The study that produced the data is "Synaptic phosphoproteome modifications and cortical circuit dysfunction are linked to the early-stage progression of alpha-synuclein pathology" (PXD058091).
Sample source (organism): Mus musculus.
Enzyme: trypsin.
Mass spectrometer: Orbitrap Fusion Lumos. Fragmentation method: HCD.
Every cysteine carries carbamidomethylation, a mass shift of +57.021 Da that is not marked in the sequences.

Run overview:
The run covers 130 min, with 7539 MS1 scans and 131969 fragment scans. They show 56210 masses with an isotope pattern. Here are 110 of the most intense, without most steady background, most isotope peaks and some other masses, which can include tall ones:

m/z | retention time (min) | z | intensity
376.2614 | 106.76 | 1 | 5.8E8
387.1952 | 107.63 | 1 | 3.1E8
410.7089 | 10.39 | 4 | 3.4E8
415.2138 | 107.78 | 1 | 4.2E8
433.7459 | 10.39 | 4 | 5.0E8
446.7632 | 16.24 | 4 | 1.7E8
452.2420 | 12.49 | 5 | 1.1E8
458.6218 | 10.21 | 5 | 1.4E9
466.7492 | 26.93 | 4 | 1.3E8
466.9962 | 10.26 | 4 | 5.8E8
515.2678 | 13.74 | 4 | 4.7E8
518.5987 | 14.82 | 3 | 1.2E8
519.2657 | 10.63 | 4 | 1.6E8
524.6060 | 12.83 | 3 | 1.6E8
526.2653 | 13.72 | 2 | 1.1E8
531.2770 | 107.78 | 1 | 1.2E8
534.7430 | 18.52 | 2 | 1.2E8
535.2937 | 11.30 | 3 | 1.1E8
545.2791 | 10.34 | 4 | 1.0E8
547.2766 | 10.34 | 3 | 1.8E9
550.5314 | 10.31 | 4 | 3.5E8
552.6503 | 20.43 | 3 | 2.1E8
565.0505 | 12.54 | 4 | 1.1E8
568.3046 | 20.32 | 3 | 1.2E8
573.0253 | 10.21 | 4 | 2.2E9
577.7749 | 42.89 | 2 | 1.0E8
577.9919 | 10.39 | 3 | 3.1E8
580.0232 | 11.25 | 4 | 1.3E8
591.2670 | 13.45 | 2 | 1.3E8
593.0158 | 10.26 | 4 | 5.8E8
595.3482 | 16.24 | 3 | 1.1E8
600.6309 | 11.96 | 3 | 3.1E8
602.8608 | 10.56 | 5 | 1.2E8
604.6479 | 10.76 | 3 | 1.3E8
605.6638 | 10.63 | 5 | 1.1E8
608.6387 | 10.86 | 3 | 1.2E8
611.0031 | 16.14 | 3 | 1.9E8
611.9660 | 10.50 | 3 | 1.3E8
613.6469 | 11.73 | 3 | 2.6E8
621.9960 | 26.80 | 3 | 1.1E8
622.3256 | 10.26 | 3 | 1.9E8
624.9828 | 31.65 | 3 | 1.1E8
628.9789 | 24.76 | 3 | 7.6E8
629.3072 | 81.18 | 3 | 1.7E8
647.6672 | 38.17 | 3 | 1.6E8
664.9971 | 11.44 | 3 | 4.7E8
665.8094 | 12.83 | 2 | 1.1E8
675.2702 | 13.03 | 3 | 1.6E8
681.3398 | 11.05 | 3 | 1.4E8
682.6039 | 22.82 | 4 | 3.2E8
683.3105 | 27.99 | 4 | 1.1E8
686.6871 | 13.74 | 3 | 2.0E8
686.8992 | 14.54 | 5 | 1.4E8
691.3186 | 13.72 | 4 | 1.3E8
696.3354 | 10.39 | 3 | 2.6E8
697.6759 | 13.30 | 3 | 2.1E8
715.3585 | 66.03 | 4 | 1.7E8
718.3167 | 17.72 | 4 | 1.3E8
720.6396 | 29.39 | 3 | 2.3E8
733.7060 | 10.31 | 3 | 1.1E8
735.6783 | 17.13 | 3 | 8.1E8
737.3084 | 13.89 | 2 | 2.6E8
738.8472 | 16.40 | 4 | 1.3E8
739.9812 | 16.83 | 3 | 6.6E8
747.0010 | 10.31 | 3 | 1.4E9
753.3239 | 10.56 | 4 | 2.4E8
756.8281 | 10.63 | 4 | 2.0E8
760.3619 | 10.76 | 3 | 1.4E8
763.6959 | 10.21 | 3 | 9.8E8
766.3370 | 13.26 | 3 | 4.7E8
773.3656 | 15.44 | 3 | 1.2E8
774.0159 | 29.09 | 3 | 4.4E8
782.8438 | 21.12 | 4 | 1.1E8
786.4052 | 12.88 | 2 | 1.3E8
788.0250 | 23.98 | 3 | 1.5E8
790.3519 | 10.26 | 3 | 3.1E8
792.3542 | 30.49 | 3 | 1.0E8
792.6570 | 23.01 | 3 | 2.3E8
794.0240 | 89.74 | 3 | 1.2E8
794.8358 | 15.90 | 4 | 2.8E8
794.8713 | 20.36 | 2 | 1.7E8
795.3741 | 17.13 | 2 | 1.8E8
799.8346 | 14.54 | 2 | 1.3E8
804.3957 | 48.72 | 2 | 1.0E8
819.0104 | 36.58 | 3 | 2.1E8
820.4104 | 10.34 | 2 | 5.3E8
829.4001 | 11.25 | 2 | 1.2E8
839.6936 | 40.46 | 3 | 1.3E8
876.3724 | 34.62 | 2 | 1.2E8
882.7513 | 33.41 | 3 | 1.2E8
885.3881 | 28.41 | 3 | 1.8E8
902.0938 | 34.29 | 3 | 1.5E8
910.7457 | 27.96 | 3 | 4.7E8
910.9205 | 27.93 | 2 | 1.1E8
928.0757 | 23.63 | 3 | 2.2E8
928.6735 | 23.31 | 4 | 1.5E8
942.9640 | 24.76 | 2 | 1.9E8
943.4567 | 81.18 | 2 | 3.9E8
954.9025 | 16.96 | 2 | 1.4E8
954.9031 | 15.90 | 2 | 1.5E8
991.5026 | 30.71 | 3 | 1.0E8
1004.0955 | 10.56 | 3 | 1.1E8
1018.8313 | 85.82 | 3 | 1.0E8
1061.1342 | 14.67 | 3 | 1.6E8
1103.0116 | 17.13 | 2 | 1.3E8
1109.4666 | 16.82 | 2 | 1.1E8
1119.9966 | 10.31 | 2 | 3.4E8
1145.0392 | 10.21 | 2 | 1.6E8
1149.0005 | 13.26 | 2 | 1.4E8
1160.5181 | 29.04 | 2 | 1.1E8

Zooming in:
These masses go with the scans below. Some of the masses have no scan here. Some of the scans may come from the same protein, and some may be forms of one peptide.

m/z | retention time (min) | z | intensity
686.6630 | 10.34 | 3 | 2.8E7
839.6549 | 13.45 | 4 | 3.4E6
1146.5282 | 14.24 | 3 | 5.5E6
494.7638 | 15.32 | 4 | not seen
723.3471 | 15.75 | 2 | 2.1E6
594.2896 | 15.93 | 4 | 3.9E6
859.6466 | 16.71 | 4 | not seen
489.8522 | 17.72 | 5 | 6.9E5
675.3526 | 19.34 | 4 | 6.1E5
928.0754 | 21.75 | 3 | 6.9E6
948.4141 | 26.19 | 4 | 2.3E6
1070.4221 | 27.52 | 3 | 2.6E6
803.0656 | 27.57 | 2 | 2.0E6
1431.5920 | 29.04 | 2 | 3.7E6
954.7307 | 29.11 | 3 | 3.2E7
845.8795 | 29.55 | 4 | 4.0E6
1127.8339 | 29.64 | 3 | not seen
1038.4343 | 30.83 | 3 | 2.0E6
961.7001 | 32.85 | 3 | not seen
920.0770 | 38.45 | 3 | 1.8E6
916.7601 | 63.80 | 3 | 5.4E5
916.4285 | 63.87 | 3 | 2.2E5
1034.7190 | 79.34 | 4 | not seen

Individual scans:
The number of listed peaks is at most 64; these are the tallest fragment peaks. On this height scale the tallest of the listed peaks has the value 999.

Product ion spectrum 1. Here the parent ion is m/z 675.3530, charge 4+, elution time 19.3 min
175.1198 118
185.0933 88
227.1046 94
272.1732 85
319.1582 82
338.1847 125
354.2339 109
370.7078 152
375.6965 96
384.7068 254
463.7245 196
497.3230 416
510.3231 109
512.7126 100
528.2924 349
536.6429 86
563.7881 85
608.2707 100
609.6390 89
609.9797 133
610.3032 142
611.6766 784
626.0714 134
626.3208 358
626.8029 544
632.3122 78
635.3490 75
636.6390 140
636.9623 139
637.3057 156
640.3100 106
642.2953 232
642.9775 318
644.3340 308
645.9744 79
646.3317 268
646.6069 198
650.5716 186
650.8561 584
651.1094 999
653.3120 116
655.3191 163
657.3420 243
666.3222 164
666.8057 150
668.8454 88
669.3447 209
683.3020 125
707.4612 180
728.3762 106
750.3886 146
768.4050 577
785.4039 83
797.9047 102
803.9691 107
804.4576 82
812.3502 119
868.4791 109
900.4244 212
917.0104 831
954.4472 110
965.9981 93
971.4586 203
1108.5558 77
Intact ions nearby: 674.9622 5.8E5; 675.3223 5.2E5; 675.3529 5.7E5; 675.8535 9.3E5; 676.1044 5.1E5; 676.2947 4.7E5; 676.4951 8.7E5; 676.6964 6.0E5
Match: KGGHSSTLPES(+79.97)FENKPSKPIPKPR - very likely
Explained peaks:
- y1, 175.1198
- y2, 272.1732
- y4, 497.3230
- y6, 707.4612
- y6(2+), 354.2339
- y9(2+), 510.3231
- y16(2+), 965.9981
- y16(3+), 644.3340
- b7, 655.3191
- b8, 768.4050
- b8(2+), 384.7068
- y14-H3PO4(2+), 803.9691
- y15-H3PO4(2+), 868.4791
- y16-H3PO4(2+), 917.0104
- b7-H2O, 637.3057
- b7-H2O(2+), 319.1582
- b8-H2O, 750.3886
- b8-H2O(2+), 375.6965
- precursor-H3PO4(4+), 650.8561
- precursor-H3PO4(4+) isotope, 651.1094

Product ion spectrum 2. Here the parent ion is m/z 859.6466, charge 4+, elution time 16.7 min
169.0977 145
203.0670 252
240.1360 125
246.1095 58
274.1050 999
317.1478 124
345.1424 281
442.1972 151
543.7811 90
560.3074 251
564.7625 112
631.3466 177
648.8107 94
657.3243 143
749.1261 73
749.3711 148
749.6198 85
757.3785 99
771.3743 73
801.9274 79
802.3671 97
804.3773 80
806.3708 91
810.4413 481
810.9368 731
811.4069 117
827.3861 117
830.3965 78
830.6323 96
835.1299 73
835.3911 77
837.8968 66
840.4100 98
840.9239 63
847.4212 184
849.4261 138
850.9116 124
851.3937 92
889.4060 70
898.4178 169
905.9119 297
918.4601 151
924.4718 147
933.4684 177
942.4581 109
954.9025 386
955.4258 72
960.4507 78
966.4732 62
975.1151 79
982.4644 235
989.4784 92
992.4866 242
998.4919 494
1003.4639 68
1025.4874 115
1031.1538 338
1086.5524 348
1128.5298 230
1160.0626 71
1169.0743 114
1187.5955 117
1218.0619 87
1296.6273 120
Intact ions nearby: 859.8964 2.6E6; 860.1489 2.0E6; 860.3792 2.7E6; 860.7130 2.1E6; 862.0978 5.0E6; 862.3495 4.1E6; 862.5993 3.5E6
Match: SDAAPAASDSKPSSAEPAPSS(+79.97)KETPAASEAPSSAAK - likely / SDAAPAASDSKPSSAEPAPSSKET(+79.97)PAASEAPSSAAK - long shot
Explained peaks for the first candidate:
- y6, 560.3074
- y7, 631.3466
- y9, 847.4212
- y10, 918.4601
- y12, 1086.5524
- y12(2+), 543.7811
- y13, 1187.5955
- y16(2+), 806.3708
- y18(2+), 898.4178
- y20(2+), 982.4644
- y25(2+), 1218.0619
- y30(3+), 975.1151
- y32(3+), 1031.1538
- b2, 203.0670
- b3, 274.1050
- b4, 345.1424
- b5, 442.1972
- y9-NH3, 830.3965
- y16-H3PO4(2+), 757.3785
- y18-H3PO4(2+), 849.4261
- y18-H2O(2+), 889.4060
- y20-H3PO4(2+), 933.4684
- y25-H3PO4(2+), 1169.0743
- a3, 246.1095
- a4, 317.1478
- int AP, 169.0977
- int AAP, 240.1360

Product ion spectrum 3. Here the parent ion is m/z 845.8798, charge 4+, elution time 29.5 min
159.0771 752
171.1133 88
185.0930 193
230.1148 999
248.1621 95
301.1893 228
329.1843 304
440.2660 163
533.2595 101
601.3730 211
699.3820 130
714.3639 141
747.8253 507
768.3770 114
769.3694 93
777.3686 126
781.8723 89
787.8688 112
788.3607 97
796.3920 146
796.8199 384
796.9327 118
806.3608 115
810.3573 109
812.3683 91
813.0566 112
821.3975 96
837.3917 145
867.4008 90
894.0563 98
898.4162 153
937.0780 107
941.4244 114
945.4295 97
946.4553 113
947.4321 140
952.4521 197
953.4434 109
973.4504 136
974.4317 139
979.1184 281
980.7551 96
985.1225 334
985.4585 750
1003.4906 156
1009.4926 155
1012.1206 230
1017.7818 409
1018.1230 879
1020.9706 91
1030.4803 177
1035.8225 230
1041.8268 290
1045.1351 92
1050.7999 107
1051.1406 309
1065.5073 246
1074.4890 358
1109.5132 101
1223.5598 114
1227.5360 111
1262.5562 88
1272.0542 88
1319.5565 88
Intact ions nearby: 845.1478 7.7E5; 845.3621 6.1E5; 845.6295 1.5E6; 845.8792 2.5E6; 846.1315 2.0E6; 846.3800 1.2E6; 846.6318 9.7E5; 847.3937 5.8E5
Match: SAAVLEEHAQEDTAQETHLSS(+79.97)PAES(+79.97)PQKTK at M+1 - likely / SAAVLEEHAQEDTAQETHLS(+79.97)SPAES(+79.97)PQKTK at M+1 - long shot
Explained peaks for the first candidate:
- y2, 248.1621
- y5, 601.3730
- y5(2+), 301.1893
- y6, 768.3770
- y9, 1065.5073
- y9(2+), 533.2595
- y11, 1319.5565
- y22(2+), 1272.0542
- y23(3+), 894.0563
- y24(3+), 937.0780
- y26(3+), 1017.7818
- y27(3+), 1050.7999
- b2, 159.0771
- b3, 230.1148
- b4, 329.1843
- b18(2+), 974.4317
- b20(2+), 1074.4890
- y21-H2O(2+), 1227.5360
- b12-H2O, 1262.5562
- b15-H2O(2+), 781.8723
- y26(3+) isotope, 1018.1230
- y27(3+) isotope, 1051.1406

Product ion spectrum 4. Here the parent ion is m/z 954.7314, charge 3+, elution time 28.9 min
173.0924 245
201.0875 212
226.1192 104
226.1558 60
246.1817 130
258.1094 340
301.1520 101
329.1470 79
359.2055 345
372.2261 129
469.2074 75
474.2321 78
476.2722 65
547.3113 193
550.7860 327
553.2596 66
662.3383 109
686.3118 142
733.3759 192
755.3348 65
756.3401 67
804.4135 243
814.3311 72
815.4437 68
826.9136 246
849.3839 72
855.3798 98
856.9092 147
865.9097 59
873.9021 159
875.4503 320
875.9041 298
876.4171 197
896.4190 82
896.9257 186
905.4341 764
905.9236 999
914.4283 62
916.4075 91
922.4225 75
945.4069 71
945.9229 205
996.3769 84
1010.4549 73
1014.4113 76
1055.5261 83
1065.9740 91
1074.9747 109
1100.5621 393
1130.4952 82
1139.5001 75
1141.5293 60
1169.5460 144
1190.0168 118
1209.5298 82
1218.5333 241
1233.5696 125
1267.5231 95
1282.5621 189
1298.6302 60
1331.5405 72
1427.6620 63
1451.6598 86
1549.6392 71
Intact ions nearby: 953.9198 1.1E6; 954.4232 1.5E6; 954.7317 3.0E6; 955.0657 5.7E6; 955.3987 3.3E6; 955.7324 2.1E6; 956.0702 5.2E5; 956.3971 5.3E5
Match: AEGAGTEEEGT(+79.97)PKES(+79.97)EPQAAADATEVK - near certain
Explained peaks:
- y2, 246.1817
- y4, 476.2722
- y5, 547.3113
- y6, 662.3383
- y7, 733.3759
- y8, 804.4135
- y9, 875.4503
- y11, 1100.5621
- y11(2+), 550.7860
- y16(2+), 875.9041
- y23(2+), 1267.5231
- y25(2+), 1331.5405
- b2, 201.0875
- b3, 258.1094
- b4, 329.1470
- y13-H3PO4, 1298.6302
- y14-H3PO4, 1427.6620
- y16-H3PO4(2+), 826.9136
- y18-H3PO4(2+), 945.9229
- y19-H3PO4(2+), 1010.4549
- y20-H3PO4(2+), 1074.9747
- y21-H3PO4(2+), 1139.5001
- y22-H3PO4(2+), 1190.0168
- y23-H3PO4(2+), 1218.5333
- y25-H3PO4(2+), 1282.5621
- b6-H2O, 469.2074
- b11-H3PO4, 1014.4113
- a2, 173.0924
- a4, 301.1520
- int PQ, 226.1192
- int PK, 226.1558

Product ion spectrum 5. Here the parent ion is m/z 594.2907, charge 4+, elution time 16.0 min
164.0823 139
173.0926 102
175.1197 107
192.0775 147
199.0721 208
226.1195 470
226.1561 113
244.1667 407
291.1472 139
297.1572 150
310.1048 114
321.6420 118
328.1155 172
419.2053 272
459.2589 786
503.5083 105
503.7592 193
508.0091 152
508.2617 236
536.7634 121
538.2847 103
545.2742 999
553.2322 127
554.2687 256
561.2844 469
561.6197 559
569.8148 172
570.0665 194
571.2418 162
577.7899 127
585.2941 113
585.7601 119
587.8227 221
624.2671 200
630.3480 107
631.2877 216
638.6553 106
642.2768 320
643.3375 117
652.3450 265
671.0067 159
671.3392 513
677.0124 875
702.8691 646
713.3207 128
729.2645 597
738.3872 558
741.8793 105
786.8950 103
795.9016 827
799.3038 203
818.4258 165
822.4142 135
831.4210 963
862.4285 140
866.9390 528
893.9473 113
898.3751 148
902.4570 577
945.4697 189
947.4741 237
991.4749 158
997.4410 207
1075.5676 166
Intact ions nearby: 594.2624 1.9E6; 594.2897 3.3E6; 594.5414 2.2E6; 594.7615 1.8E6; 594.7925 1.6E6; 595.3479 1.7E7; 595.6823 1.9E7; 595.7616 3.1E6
Match: ESEPQAAADATEVKESTEEKPK - near certain
Explained peaks:
- y2, 244.1667
- y5, 630.3480
- y7, 818.4258
- y8, 947.4741
- y9, 1075.5676
- y9(2+), 538.2847
- y10(2+), 587.8227
- y11(2+), 652.3450
- y12(2+), 702.8691
- y13(2+), 738.3872
- y14(2+), 795.9016
- y15(2+), 831.4210
- y16(2+), 866.9390
- y17(2+), 902.4570
- y19(3+), 677.0124
- y19(4+), 508.0091
- b5, 571.2418
- b6, 642.2768
- b7, 713.3207
- y2-H2O, 226.1561
- y11-H2O(2+), 643.3375
- y14-H2O(2+), 786.8950
- y15-H2O(2+), 822.4142
- y17-NH3(2+), 893.9473
- b2-H2O, 199.0721
- b3-H2O, 328.1155
- b5-H2O, 553.2322
- b6-H2O, 624.2671
- int AT, 173.0926
- int PQ, 226.1195
- int PQA, 297.1572
- y19(4+) isotope, 508.2617

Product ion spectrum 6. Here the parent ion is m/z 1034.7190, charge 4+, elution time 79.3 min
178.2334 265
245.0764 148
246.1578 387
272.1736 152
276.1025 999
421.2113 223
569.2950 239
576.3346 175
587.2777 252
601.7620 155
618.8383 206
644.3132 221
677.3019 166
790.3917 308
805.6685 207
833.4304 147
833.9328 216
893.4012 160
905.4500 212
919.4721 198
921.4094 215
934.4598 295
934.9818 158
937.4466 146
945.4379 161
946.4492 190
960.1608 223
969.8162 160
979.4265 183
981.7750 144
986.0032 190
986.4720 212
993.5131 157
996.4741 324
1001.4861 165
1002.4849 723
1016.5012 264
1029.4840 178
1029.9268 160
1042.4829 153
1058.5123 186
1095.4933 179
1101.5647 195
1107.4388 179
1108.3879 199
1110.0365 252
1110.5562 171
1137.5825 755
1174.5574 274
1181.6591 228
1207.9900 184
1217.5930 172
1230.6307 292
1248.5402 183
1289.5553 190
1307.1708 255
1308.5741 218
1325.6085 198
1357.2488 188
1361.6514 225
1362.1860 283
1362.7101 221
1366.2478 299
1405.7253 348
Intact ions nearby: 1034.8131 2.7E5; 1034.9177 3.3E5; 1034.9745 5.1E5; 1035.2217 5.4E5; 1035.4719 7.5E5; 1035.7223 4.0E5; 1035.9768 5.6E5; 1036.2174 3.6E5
Match: EPSGNHT(+79.97)PPQLS(+79.97)PSLSQSTYTTGGSLDVPHIIMQGDAR - long shot / EPS(+79.97)GNHTPPQLS(+79.97)PSLSQSTYTTGGSLDVPHIIMQGDAR - long shot / EPS(+79.97)GNHT(+79.97)PPQLSPSLSQSTYTTGGSLDVPHIIMQGDAR - long shot
Explained peaks for the first candidate:
- y2, 246.1578
- y6, 677.3019
- y7, 790.3917
- y10, 1137.5825
- y10(2+), 569.2950
- y11(2+), 618.8383
- y16(2+), 833.4304
- y18(2+), 934.4598
- y21(2+), 1110.0365
- y23(2+), 1217.5930
- b10-H2O, 1107.4388
- b10-NH3, 1108.3879
- y16(2+) isotope, 833.9328

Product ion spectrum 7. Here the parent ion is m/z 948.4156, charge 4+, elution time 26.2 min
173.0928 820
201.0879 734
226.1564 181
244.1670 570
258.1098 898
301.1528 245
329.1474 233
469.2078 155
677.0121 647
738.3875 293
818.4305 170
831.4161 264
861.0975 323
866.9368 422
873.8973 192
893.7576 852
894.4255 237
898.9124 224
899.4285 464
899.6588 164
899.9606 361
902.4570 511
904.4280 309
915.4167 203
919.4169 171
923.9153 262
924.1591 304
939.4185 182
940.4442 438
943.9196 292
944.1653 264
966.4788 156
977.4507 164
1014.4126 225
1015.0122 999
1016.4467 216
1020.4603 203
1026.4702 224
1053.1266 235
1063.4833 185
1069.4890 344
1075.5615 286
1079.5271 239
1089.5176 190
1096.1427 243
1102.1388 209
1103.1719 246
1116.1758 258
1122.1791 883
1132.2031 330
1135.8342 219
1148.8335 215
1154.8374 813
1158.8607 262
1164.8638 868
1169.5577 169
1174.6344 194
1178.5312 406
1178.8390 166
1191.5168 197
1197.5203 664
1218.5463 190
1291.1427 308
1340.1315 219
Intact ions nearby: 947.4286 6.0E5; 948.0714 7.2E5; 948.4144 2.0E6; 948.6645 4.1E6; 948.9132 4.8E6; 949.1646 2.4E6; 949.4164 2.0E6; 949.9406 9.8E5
Compared with scan 4, the neutral mass is about 928.46 Da heavier. Recurring here: scan 4's b2, b3 and b4. Shifted by that mass, divided by the ion's charge: that scan's y2 to 1174.6344 (y10 here), y11(2+) to 1015.0122 (y19(2+) here), y16(2+) to 1340.1315 (y24(2+) here).
Match: AEGAGTEEEGT(+79.97)PKES(+79.97)EPQAAADATEVKESTEEKPK - likely / AEGAGT(+79.97)EEEGTPKES(+79.97)EPQAAADATEVKESTEEKPK - long shot
Explained peaks for the first candidate:
- y2, 244.1670
- y7, 818.4305
- y9, 1075.5615
- y10, 1174.6344
- y13(2+), 738.3875
- y15(2+), 831.4161
- y16(2+), 866.9368
- y17(2+), 902.4570
- y18(2+), 966.4788
- y19(2+), 1015.0122
- y19(3+), 677.0121
- y20(2+), 1079.5271
- y24(2+), 1340.1315
- y24(3+), 893.7576
- y29(3+), 1102.1388
- y30(3+), 1135.8342
- y31(3+), 1154.8374
- y33(3+), 1197.5203
- b2, 201.0879
- b3, 258.1098
- b4, 329.1474
- y2-H2O, 226.1564
- y22-H2O(2+), 1218.5463
- y24-H3PO4(2+), 1291.1427
- b6-H2O, 469.2078
- b11-H3PO4, 1014.4126
- a2, 173.0928
- a4, 301.1528
- precursor-H3PO4(4+), 923.9153
- precursor-H2O(4+), 943.9196
- precursor-NH3(4+), 944.1653
- precursor-H3PO4(4+) isotope, 924.1591

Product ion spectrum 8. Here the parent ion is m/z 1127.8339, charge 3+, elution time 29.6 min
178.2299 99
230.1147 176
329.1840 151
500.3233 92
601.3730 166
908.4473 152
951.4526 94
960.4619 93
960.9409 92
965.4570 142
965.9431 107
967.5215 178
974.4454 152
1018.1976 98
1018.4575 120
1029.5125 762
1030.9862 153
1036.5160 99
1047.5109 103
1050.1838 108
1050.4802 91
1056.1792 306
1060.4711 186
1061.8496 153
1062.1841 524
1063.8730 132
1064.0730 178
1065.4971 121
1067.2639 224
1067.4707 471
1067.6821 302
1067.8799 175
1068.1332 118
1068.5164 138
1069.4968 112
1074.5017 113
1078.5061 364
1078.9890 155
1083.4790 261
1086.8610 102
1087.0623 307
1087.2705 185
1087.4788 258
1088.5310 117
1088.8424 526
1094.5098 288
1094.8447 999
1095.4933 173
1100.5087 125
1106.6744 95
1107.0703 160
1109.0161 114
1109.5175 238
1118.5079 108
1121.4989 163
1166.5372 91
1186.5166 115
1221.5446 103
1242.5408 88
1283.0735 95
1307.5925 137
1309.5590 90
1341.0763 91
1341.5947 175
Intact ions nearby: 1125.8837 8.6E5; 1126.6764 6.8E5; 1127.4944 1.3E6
Match: SAAVLEEHAQEDTAQETHLSS(+79.97)PAES(+79.97)PQKTK at M+2 - very likely
Explained peaks:
- y5, 601.3730
- y9, 1065.4971
- b3, 230.1147
- b4, 329.1840
- b9, 908.4473
- b10, 1036.5160
- b18(2+), 974.4454
- b19(2+), 1030.9862
- b20(2+), 1074.5017
- y9-H3PO4, 967.5215
- y11-H3PO4, 1221.5446
- b21-H3PO4(2+), 1109.0161
- b25-H3PO4(2+), 1341.0763
- precursor-H3PO4(3+), 1094.5098
- precursor-NH3(3+), 1121.4989
- precursor-H3PO4(3+) isotope, 1094.8447
- b21-H3PO4(2+) isotope, 1109.5175

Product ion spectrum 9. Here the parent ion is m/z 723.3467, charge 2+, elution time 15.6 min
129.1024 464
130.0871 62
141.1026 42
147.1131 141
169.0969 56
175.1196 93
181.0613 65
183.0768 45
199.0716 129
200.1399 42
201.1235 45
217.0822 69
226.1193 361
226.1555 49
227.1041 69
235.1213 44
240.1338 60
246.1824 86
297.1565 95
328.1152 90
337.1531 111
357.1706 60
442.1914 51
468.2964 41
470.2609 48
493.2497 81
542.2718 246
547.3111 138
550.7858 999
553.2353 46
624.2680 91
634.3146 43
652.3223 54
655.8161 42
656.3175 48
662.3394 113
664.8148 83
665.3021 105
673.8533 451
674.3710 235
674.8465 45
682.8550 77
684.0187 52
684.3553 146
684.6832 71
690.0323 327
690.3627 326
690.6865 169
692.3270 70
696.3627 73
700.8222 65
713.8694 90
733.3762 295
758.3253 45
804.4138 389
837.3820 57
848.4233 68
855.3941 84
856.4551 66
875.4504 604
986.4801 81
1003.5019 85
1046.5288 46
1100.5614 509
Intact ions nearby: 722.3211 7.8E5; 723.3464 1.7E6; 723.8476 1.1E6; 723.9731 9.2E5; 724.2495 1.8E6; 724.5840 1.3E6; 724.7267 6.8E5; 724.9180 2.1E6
Against scan 4, the neutral mass is about 1416.49 Da lighter. The peaks in common include scan 4's y2, y5, y6, y7, y8, y9, y11 and y11(2+).
Match: ESEPQAAADATEVK - near certain
Explained peaks:
- y1, 147.1131
- y2, 246.1824
- y5, 547.3111
- y6, 662.3394
- y7, 733.3762
- y8, 804.4138
- y9, 875.4504
- y10, 1003.5019
- y11, 1100.5614
- y11(2+), 550.7858
- b2, 217.0822
- y1-H2O, 129.1024
- y1-NH3, 130.0871
- y10-NH3, 986.4801
- y10-H2O(2+), 493.2497
- y11-NH3(2+), 542.2718
- b2-H2O, 199.0716
- b3-H2O, 328.1152
- b6-H2O, 624.2680
- int PQ, 226.1193
- int EP, 227.1041
- int PQA, 297.1565

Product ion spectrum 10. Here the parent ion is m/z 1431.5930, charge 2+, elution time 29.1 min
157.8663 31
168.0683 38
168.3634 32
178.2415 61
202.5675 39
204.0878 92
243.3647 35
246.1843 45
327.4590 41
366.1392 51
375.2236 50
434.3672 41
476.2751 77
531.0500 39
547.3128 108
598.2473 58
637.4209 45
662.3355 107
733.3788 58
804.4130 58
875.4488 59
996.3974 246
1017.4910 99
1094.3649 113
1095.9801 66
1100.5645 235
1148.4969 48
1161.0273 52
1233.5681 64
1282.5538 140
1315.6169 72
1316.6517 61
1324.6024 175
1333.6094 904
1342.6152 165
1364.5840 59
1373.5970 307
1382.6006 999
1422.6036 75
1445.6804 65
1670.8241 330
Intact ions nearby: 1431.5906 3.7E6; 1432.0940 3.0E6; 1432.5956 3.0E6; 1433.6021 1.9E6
Same neutral mass as scan 4, at another charge and at about the same time. A modification may sit on another residue here, which would move the fragments between the two sites. The peaks in common include that scan's y2, y4, y5, y6, y7, y8, y9 and y11.
Match: AEGAGT(+79.97)EEEGT(+79.97)PKESEPQAAADATEVK - near certain
Explained peaks:
- y2, 246.1843
- y3, 375.2236
- y4, 476.2751
- y5, 547.3128
- y6, 662.3355
- y7, 733.3788
- y8, 804.4130
- y9, 875.4488
- y11, 1100.5645
- y13, 1316.6517
- y14, 1445.6804
- y16, 1670.8241
- y21(2+), 1148.4969
- y25-H3PO4(2+), 1282.5538
- b7-H3PO4, 598.2473
- b11-H3PO4, 1094.3649
- precursor-H3PO4(2+), 1382.6006
- precursor-H2O(2+), 1422.6036

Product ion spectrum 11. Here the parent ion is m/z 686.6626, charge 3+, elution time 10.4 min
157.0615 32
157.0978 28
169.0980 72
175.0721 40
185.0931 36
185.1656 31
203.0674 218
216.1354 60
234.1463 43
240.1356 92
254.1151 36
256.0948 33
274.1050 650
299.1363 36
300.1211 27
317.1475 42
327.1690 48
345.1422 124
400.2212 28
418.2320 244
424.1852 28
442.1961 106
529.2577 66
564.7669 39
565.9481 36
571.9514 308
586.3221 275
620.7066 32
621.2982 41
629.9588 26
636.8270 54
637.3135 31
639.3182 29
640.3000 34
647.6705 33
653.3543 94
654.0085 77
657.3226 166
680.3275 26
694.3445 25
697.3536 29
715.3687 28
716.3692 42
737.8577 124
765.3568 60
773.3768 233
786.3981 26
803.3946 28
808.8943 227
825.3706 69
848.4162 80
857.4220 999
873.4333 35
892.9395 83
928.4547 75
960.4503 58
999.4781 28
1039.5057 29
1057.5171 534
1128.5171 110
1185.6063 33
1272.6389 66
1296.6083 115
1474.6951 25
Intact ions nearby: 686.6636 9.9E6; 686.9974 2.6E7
Match: SDAAPAASDSKPSSAEPAPSSK - near certain
Explained peaks:
- y2, 234.1463
- y4, 418.2320
- y6, 586.3221
- y7, 715.3687
- y8, 786.3981
- y9, 873.4333
- y11, 1057.5171
- y11(2+), 529.2577
- y12, 1185.6063
- y13, 1272.6389
- y13(2+), 636.8270
- y14(2+), 694.3445
- y15, 1474.6951
- y15(2+), 737.8577
- y16(2+), 773.3768
- y17(2+), 808.8943
- y18(2+), 857.4220
- y19(2+), 892.9395
- y20(2+), 928.4547
- b2, 203.0674
- b3, 274.1050
- b4, 345.1422
- b5, 442.1961
- y2-H2O, 216.1354
- y4-H2O, 400.2212
- y7-H2O, 697.3536
- y11-H2O, 1039.5057
- y18-H2O(2+), 848.4162
- b3-H2O, 256.0948
- b5-H2O, 424.1852
- a2, 175.0721
- a4, 317.1475
- int PS-CO, 157.0978
- int AP, 169.0980
- int PS, 185.0931
- int AAP, 240.1356
- int PAAS, 327.1690

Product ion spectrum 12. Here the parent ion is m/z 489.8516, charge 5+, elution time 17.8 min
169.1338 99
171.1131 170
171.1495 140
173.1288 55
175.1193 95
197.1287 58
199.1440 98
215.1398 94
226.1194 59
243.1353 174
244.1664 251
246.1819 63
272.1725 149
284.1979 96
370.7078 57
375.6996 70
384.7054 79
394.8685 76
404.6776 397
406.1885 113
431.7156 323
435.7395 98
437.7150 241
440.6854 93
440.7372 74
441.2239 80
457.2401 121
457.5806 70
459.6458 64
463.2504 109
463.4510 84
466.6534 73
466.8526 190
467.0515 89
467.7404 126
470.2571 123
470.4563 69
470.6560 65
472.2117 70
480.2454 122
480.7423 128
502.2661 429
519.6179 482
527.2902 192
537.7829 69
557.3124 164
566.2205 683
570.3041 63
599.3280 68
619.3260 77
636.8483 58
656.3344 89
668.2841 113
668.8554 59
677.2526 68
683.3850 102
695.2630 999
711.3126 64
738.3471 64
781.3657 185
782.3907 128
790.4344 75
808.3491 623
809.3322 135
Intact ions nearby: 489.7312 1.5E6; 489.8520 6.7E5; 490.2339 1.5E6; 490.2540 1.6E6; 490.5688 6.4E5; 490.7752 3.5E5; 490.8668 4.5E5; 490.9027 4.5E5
Match: no reliable match

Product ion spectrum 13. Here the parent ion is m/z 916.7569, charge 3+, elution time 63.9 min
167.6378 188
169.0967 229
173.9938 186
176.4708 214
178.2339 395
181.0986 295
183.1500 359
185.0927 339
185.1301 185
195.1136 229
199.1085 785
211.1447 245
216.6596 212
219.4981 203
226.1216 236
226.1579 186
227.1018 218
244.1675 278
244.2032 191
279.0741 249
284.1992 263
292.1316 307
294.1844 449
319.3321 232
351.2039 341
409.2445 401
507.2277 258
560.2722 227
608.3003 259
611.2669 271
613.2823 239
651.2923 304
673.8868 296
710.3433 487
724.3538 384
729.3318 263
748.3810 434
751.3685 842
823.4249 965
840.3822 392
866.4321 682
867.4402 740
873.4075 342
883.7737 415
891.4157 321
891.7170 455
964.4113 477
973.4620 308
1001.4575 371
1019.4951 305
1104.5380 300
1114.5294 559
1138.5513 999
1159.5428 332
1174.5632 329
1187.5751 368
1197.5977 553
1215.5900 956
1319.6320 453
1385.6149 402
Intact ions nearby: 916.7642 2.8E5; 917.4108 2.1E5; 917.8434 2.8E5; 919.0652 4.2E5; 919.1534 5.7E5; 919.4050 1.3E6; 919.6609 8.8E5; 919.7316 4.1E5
Match: LPPTEGEVYQTPGAGQGTPESSGPLT(+79.97)P at M+1 - likely / LPPTEGEVYQTPGAGQ(+0.98)GTPESSGPLT(+79.97)P - long shot
Explained peaks for the first candidate:
- y4, 507.2277
- y9, 964.4113
- b2, 211.1447
- b4, 409.2445
- b7, 724.3538
- b8, 823.4249
- b10, 1114.5294
- b11, 1215.5900
- y2-H3PO4, 199.1085
- y2-H2O, 279.0741
- y9-H3PO4, 866.4321
- b11-H2O, 1197.5977
- a2, 183.1500
- precursor-H3PO4(3+), 883.7737
- int PGA, 226.1216
- int PPTEGE, 611.2669
- int PTEGEV, 613.2823
- y9-H3PO4 isotope, 867.4402

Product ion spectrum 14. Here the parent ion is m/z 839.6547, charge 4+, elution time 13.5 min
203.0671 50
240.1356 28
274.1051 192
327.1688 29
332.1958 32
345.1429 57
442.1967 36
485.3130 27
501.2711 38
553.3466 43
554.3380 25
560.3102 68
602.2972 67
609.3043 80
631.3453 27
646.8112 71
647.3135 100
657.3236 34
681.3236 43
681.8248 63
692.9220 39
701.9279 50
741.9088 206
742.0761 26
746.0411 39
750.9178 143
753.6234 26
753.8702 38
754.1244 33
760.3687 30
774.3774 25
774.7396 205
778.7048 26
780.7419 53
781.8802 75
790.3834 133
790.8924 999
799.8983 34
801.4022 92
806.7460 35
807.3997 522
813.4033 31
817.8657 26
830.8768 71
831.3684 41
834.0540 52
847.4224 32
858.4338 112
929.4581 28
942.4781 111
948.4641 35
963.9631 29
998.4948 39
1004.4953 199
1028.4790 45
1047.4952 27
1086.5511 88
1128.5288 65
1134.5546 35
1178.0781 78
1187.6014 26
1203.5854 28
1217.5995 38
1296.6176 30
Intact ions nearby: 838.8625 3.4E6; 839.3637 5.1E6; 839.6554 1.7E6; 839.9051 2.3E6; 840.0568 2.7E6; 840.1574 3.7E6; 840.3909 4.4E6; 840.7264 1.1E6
Relative to scan 11, this peptide measures about 1297.62 Da heavier. Recurring here: scan 11's b2, b3, b4 and b5. Shifted by that mass, divided by the ion's charge: scan 11's y11(2+) to 1178.0781 (y25(2+) here).
Match: SDAAPAASDSKPSSAEPAPSSKETPAASEAPSSAAK - very likely
Explained peaks:
- y6, 560.3102
- y7, 631.3453
- y9, 847.4224
- y12, 1086.5511
- y13, 1187.6014
- y18(2+), 858.4338
- y20(2+), 942.4781
- y25(2+), 1178.0781
- y30(3+), 948.4641
- y32(3+), 1004.4953
- b2, 203.0671
- b3, 274.1051
- b4, 345.1429
- b5, 442.1967
- y21-NH3(2+), 998.4948
- int AAP, 240.1356
- int PAAS, 327.1688

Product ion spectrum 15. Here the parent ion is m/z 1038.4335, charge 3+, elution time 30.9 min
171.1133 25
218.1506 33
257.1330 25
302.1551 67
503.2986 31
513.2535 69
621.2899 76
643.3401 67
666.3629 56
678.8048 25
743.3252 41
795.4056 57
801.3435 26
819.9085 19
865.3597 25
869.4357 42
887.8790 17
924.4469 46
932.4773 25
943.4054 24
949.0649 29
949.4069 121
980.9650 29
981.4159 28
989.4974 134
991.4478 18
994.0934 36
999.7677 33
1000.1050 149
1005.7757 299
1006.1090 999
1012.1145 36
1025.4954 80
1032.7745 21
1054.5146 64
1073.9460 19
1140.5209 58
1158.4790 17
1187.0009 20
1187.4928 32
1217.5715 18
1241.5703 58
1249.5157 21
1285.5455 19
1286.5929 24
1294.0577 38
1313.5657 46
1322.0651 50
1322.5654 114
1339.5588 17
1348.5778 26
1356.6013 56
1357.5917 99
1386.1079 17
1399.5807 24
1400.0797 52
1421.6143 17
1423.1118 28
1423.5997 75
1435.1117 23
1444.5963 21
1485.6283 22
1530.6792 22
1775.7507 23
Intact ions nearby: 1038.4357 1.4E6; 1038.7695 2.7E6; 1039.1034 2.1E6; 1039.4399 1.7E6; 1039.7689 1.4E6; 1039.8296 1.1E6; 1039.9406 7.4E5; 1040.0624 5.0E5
Match: GLMAGGRPEGQYS(+79.97)EDEDTDTEEYREAK - near certain
Explained peaks:
- y2, 218.1506
- y4, 503.2986
- y5, 666.3629
- y6, 795.4056
- y7, 924.4469
- y8, 1025.4954
- y8(2+), 513.2535
- y9, 1140.5209
- y10, 1241.5703
- y10(2+), 621.2899
- y11, 1356.6013
- y11(2+), 678.8048
- y12, 1485.6283
- y12(2+), 743.3252
- y14(2+), 865.3597
- b2, 171.1133
- b3, 302.1551
- b7, 643.3401
- b9, 869.4357
- b11, 1054.5146
- b12, 1217.5715
- y11-NH3, 1339.5588
- y18-H3PO4(2+), 1073.9460
- y20-H3PO4(2+), 1187.0009
- y23-H3PO4(2+), 1322.0651
- y24-H3PO4(2+), 1357.5917
- y25-H3PO4(2+), 1423.1118
- b13-H3PO4, 1286.5929
- b15-H3PO4, 1530.6792
- b17-H3PO4(2+), 887.8790
- b25-H3PO4(2+), 1399.5807
- b26-H3PO4(2+), 1435.1117
- precursor-H3PO4(3+), 1005.7757
- precursor-H3PO4(3+) isotope, 1006.1090
- y20-H3PO4(2+) isotope, 1187.4928
- y23-H3PO4(2+) isotope, 1322.5654
- b25-H3PO4(2+) isotope, 1400.0797

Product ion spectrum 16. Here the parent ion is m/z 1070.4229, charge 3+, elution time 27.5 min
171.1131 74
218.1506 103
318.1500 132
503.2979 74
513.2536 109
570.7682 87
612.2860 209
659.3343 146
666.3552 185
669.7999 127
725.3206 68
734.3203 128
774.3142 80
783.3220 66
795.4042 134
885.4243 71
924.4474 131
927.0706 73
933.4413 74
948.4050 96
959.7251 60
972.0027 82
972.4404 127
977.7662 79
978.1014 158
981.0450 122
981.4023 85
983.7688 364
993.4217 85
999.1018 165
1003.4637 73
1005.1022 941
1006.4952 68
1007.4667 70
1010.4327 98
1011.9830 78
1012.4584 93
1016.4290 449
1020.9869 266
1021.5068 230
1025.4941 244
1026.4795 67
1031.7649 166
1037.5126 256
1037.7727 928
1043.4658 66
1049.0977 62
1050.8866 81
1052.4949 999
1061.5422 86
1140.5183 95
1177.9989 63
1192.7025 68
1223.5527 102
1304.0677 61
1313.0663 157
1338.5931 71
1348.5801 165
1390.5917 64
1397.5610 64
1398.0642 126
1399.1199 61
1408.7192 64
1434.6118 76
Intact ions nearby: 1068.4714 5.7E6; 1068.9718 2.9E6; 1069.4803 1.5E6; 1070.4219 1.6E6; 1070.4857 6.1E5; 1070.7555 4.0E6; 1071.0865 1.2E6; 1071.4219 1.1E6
Against scan 15, this peptide measures about 95.97 Da heavier. The peaks in common include scan 15's y2, y4, y5, y6, y7, y8, y8(2+) and y9.
Match: GLM(+15.99)AGGRPEGQYS(+79.97)EDEDT(+79.97)DTEEYREAK - likely / GLM(+15.99)AGGRPEGQY(+79.97)SEDEDT(+79.97)DTEEYREAK - long shot
Explained peaks for the first candidate:
- y2, 218.1506
- y4, 503.2979
- y5, 666.3552
- y6, 795.4042
- y7, 924.4474
- y8, 1025.4941
- y8(2+), 513.2536
- y9, 1140.5183
- y9(2+), 570.7682
- y12(2+), 783.3220
- b2, 171.1131
- b3, 318.1500
- b7, 659.3343
- b9, 885.4243
- y8-H2O, 1007.4667
- y10-H3PO4, 1223.5527
- y10-H3PO4(2+), 612.2860
- y11-H3PO4, 1338.5931
- y11-H3PO4(2+), 669.7999
- y12-H3PO4(2+), 734.3203
- y12-H2O(2+), 774.3142
- y24-H3PO4(2+), 1397.5610
- b11-H2O, 1052.4949
- precursor-H3PO4(3+), 1037.7727
- y24-H3PO4(2+) isotope, 1398.0642

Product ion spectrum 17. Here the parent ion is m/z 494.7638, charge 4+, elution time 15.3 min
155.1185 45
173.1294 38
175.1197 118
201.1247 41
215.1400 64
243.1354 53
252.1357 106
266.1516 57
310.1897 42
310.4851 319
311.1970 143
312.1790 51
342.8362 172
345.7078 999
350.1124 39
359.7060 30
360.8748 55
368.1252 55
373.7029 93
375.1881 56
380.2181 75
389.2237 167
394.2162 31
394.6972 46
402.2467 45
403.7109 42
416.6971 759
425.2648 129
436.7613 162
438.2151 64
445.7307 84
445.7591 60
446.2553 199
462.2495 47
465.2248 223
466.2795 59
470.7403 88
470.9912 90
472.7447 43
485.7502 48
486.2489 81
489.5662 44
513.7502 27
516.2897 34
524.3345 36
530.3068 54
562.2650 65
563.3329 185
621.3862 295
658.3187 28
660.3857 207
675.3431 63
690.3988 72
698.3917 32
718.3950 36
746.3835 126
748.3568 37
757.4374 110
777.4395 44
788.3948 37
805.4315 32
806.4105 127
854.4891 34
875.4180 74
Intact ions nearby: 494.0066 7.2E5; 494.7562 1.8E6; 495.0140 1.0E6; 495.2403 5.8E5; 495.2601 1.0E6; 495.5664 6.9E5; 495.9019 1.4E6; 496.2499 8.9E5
Match: (+42.01)-M(+15.99)ERARPEPPPPPPPPPR - very likely
Explained peaks:
- y1, 175.1197
- y4, 466.2795
- y5, 563.3329
- y6, 660.3857
- y7, 757.4374
- y8, 854.4891
- y10-NH3(2+), 516.2897

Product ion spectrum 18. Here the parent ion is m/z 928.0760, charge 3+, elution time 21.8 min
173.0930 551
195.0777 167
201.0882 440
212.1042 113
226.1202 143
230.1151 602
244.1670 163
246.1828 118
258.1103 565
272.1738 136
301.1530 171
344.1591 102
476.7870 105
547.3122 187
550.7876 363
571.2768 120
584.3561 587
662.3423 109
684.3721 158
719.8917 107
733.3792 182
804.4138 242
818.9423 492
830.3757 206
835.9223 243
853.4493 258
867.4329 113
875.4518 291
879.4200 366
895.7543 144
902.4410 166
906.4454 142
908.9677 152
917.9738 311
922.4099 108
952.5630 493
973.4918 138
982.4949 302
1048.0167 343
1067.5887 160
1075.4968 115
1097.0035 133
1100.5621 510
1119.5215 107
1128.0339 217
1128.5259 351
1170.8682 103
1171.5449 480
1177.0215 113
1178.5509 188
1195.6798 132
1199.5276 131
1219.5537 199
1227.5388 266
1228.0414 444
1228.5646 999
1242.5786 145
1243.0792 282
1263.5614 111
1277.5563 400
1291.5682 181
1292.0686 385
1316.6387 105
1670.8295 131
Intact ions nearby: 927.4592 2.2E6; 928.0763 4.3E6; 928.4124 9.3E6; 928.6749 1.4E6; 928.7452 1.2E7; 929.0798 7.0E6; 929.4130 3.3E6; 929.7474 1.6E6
Compared with scan 10, this peptide measures about 79.97 Da lighter. Shared peaks include that scan's y5, y6, y7, y8, y9, y11, y13 and y16.
Match: AEGAGTEEEGT(+79.97)PKESEPQAAADATEVK - toss-up / AEGAGT(+79.97)EEEGTPKESEPQAAADATEVK - long shot
Explained peaks for the first candidate:
- y2, 246.1828
- y5, 547.3122
- y6, 662.3423
- y7, 733.3792
- y8, 804.4138
- y9, 875.4518
- y11, 1100.5621
- y11(2+), 550.7876
- y13, 1316.6387
- y16, 1670.8295
- y16(2+), 835.9223
- y23(2+), 1227.5388
- y25(2+), 1291.5682
- b2, 201.0882
- b3, 258.1103
- y23-H3PO4(2+), 1178.5509
- y25-H3PO4(2+), 1242.5786
- a2, 173.0930
- a3, 230.1151
- int PKESE, 571.2768
- y23(2+) isotope, 1228.0414
- y25-H3PO4(2+) isotope, 1243.0792
- y25(2+) isotope, 1292.0686

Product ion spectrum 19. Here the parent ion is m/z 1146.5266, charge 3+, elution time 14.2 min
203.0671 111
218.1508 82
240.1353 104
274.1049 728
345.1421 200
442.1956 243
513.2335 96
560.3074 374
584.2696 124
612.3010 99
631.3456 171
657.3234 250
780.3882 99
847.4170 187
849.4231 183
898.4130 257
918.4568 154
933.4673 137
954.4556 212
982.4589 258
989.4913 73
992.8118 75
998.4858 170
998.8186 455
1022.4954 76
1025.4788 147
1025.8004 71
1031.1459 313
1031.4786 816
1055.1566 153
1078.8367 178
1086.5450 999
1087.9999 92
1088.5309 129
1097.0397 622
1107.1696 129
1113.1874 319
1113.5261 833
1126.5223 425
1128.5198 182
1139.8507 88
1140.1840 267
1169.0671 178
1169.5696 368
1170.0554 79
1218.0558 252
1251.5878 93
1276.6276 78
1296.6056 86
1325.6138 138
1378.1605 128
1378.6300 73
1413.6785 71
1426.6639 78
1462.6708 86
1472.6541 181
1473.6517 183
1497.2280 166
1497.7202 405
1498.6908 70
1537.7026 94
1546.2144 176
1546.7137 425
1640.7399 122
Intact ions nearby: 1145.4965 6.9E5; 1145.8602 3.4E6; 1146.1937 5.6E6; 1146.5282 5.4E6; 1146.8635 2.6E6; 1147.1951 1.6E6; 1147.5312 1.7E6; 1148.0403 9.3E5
Match: SDAAPAASDSKPSSAEPAPSSKET(+79.97)PAASEAPSSAAK at M+2 - very likely / SDAAPAASDSKPSSAEPAPSS(+79.97)KETPAASEAPSSAAK at M+2 - long shot
Explained peaks for the first candidate:
- y2, 218.1508
- y6, 560.3074
- y7, 631.3456
- y9, 847.4170
- y10, 918.4568
- y11, 989.4913
- y12, 1086.5450
- y18(2+), 898.4130
- y20(2+), 982.4589
- y25(2+), 1218.0558
- y27(2+), 1325.6138
- y29(2+), 1426.6639
- y32(2+), 1546.2144
- b2, 203.0671
- b3, 274.1049
- b4, 345.1421
- b5, 442.1956
- b6, 513.2335
- b7, 584.2696
- b16, 1472.6541
- b18, 1640.7399
- y18-H3PO4(2+), 849.4231
- y20-H3PO4(2+), 933.4673
- y25-H3PO4(2+), 1169.0671
- y27-H3PO4(2+), 1276.6276
- y32-H3PO4(2+), 1497.2280
- y32-NH3(2+), 1537.7026
- b24-H3PO4(2+), 1126.5223
- precursor-H2O(3+), 1139.8507
- precursor-NH3(3+), 1140.1840
- int AAP, 240.1353
- y25-H3PO4(2+) isotope, 1169.5696
- b16 isotope, 1473.6517
- y32-H3PO4(2+) isotope, 1497.7202
- y32(2+) isotope, 1546.7137

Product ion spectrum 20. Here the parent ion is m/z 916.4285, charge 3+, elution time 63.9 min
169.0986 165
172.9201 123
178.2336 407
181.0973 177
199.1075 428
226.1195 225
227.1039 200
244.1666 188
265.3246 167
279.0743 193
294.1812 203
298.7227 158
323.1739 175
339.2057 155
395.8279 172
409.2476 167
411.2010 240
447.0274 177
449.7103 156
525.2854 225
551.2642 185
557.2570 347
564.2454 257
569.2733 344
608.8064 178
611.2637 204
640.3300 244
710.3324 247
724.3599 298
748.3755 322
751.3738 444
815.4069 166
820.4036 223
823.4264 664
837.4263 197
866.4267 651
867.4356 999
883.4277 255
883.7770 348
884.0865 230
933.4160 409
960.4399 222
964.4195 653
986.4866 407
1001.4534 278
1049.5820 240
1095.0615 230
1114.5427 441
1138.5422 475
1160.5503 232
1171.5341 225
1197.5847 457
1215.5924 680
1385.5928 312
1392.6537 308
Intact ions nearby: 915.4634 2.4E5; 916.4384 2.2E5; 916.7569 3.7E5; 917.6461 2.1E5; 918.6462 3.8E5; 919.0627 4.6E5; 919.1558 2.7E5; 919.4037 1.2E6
Match: LPPTEGEVYQTPGAGQGTPESSGPLT(+79.97)P - very likely
Explained peaks:
- y5, 564.2454
- y9, 964.4195
- b4, 409.2476
- b7, 724.3599
- b8, 823.4264
- b9, 986.4866
- b10, 1114.5427
- b11, 1215.5924
- y2-H3PO4, 199.1075
- y2-H2O, 279.0743
- y7-H3PO4, 640.3300
- y9-H3PO4, 866.4267
- b11-H2O, 1197.5847
- precursor-H3PO4(3+), 883.7770
- int PGA, 226.1195
- int PGAGQ, 411.2010

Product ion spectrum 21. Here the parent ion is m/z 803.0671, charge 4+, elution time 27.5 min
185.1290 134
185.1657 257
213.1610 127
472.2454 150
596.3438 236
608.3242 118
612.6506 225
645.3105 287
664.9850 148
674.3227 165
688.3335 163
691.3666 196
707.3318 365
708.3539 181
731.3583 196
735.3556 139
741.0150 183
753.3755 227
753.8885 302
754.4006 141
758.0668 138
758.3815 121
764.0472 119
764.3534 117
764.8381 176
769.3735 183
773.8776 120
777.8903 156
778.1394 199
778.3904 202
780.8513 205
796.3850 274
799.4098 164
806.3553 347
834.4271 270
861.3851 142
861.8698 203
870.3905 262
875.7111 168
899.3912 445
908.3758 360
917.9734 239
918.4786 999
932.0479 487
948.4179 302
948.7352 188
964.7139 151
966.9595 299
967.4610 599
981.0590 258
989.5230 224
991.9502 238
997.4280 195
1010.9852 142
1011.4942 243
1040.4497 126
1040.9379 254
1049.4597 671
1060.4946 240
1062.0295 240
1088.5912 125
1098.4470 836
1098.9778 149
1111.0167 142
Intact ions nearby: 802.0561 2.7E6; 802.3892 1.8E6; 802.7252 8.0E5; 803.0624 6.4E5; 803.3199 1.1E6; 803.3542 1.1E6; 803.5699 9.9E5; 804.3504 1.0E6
Match: GLM(+15.99)AGGRPEGQY(+79.97)SEDEDTDTEEY(+79.97)REAK - long shot / GLM(+15.99)AGGRPEGQYS(+79.97)EDEDT(+79.97)DTEEYREAK - long shot / GLM(+15.99)AGGRPEGQYS(+79.97)EDEDTDTEEY(+79.97)REAK - long shot / GLM(+15.99)AGGRPEGQY(+79.97)S(+79.97)EDEDTDTEEYREAK - long shot
Explained peaks for the first candidate:
- y24(3+), 964.7139

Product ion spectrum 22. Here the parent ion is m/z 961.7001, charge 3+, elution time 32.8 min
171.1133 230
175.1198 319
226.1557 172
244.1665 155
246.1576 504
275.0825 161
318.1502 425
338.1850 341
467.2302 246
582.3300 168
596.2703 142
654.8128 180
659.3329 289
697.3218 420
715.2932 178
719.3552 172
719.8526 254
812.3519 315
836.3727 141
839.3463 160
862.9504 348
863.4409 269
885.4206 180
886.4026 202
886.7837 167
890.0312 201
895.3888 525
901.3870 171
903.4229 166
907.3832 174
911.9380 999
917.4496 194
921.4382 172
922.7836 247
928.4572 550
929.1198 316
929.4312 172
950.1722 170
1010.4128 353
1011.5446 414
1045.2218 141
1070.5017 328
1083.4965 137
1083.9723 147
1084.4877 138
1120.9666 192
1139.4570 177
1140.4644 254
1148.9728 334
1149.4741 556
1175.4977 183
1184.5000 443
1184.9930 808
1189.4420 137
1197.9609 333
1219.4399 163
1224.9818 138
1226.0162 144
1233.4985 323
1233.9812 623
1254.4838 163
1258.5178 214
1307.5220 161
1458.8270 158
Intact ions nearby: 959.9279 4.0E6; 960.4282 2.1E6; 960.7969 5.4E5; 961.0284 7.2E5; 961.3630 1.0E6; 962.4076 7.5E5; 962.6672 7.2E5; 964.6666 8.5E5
Match: GLM(+15.99)AGGRPEGQYS(+79.97)EDEDT(+79.97)DTEEYR at M+2 - likely / GLM(+15.99)AGGRPEGQY(+79.97)SEDEDT(+79.97)DTEEYR at M+2 - long shot
Explained peaks for the first candidate:
- y1, 175.1198
- y2, 338.1850
- y3, 467.2302
- y4, 596.2703
- y5, 697.3218
- y6, 812.3519
- b2, 171.1133
- b3, 318.1502
- b7, 659.3329
- b9, 885.4206
- b11, 1070.5017
- y7-H3PO4, 895.3888
- y8-H3PO4, 1010.4128
- y9-H3PO4, 1139.4570
- y9-H2O, 1219.4399
- y10-H3PO4, 1254.4838
- y20-H3PO4(2+), 1197.9609
- y21-H3PO4(2+), 1233.4985
- y9-H3PO4 isotope, 1140.4644

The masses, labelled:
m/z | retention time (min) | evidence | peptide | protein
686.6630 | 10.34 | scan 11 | SDAAPAASDSKPSSAEPAPSSK | Basp1
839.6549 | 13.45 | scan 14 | SDAAPAASDSKPSSAEPAPSSKETPAASEAPSSAAK | Basp1
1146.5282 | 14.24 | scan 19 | SDAAPAASDSKPSSAEPAPSSKET(+79.97)PAASEAPSSAAK at M+2 (site uncertain) | Basp1
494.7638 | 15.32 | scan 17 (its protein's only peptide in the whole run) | (+42.01)-M(+15.99)ERARPEPPPPPPPPPR | Sox30 (rests on one peptide)
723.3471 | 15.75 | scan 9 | ESEPQAAADATEVK | Basp1
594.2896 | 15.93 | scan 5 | ESEPQAAADATEVKESTEEKPK | Basp1
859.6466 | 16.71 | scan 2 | SDAAPAASDSKPSSAEPAPSS(+79.97)KETPAASEAPSSAAK (site uncertain) | Basp1
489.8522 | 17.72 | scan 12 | unknown | -
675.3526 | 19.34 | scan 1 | KGGHSSTLPES(+79.97)FENKPSKPIPKPR | Anks1b
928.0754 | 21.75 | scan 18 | AEGAGTEEEGT(+79.97)PKESEPQAAADATEVK (site uncertain) | Basp1
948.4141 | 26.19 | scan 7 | AEGAGTEEEGT(+79.97)PKES(+79.97)EPQAAADATEVKESTEEKPK (site uncertain) | Basp1
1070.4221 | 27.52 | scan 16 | GLM(+15.99)AGGRPEGQYS(+79.97)EDEDT(+79.97)DTEEYREAK (site uncertain) | Ric8a
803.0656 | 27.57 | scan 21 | GLM(+15.99)AGGRPEGQY(+79.97)SEDEDTDTEEY(+79.97)REAK (only a guess) | Ric8a, if the peptide is right
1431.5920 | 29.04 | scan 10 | AEGAGT(+79.97)EEEGT(+79.97)PKESEPQAAADATEVK | Basp1
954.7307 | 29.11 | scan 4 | AEGAGTEEEGT(+79.97)PKES(+79.97)EPQAAADATEVK | Basp1
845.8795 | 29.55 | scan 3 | SAAVLEEHAQEDTAQETHLSS(+79.97)PAES(+79.97)PQKTK at M+1 (site uncertain) | Anks1b
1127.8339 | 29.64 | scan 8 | SAAVLEEHAQEDTAQETHLSS(+79.97)PAES(+79.97)PQKTK at M+2 | Anks1b
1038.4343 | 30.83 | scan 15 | GLMAGGRPEGQYS(+79.97)EDEDTDTEEYREAK | Ric8a
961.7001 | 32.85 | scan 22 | GLM(+15.99)AGGRPEGQYS(+79.97)EDEDT(+79.97)DTEEYR at M+2 (site uncertain) | Ric8a
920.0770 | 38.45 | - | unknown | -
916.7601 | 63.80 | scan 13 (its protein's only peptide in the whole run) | LPPTEGEVYQTPGAGQGTPESSGPLT(+79.97)P at M+1 (uncertain) | Add2 (rests on one peptide)
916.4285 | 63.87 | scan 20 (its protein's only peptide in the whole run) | LPPTEGEVYQTPGAGQGTPESSGPLT(+79.97)P | Add2 (rests on one peptide)
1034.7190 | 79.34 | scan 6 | EPSGNHT(+79.97)PPQLS(+79.97)PSLSQSTYTTGGSLDVPHIIMQGDAR (only a guess) | Anks1b, if the peptide is right

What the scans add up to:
- Scans 1, 3 and 8: 2 peptides of Ankyrin repeat and sterile alpha motif domain-containing protein 1B (Anks1b, Q8BIZ1). These scans cover residues 291-320 and 1193-1216 of its 1259 residues. Scan 6 may belong here too.
- Scans 2, 4, 5, 7, 9, 10, 11, 14, 18 and 19: 6 peptides of Brain acid soluble protein 1 (Basp1, Q91XV3). These scans cover residues 26-60 and 160-195 of its 226 residues.
- Scans 15, 16 and 22: 2 peptides of Chaperone Ric-8A (Ric8a, Q3TIR3). These scans cover residues 423-449 of its 530 residues. Scan 21 may belong here too.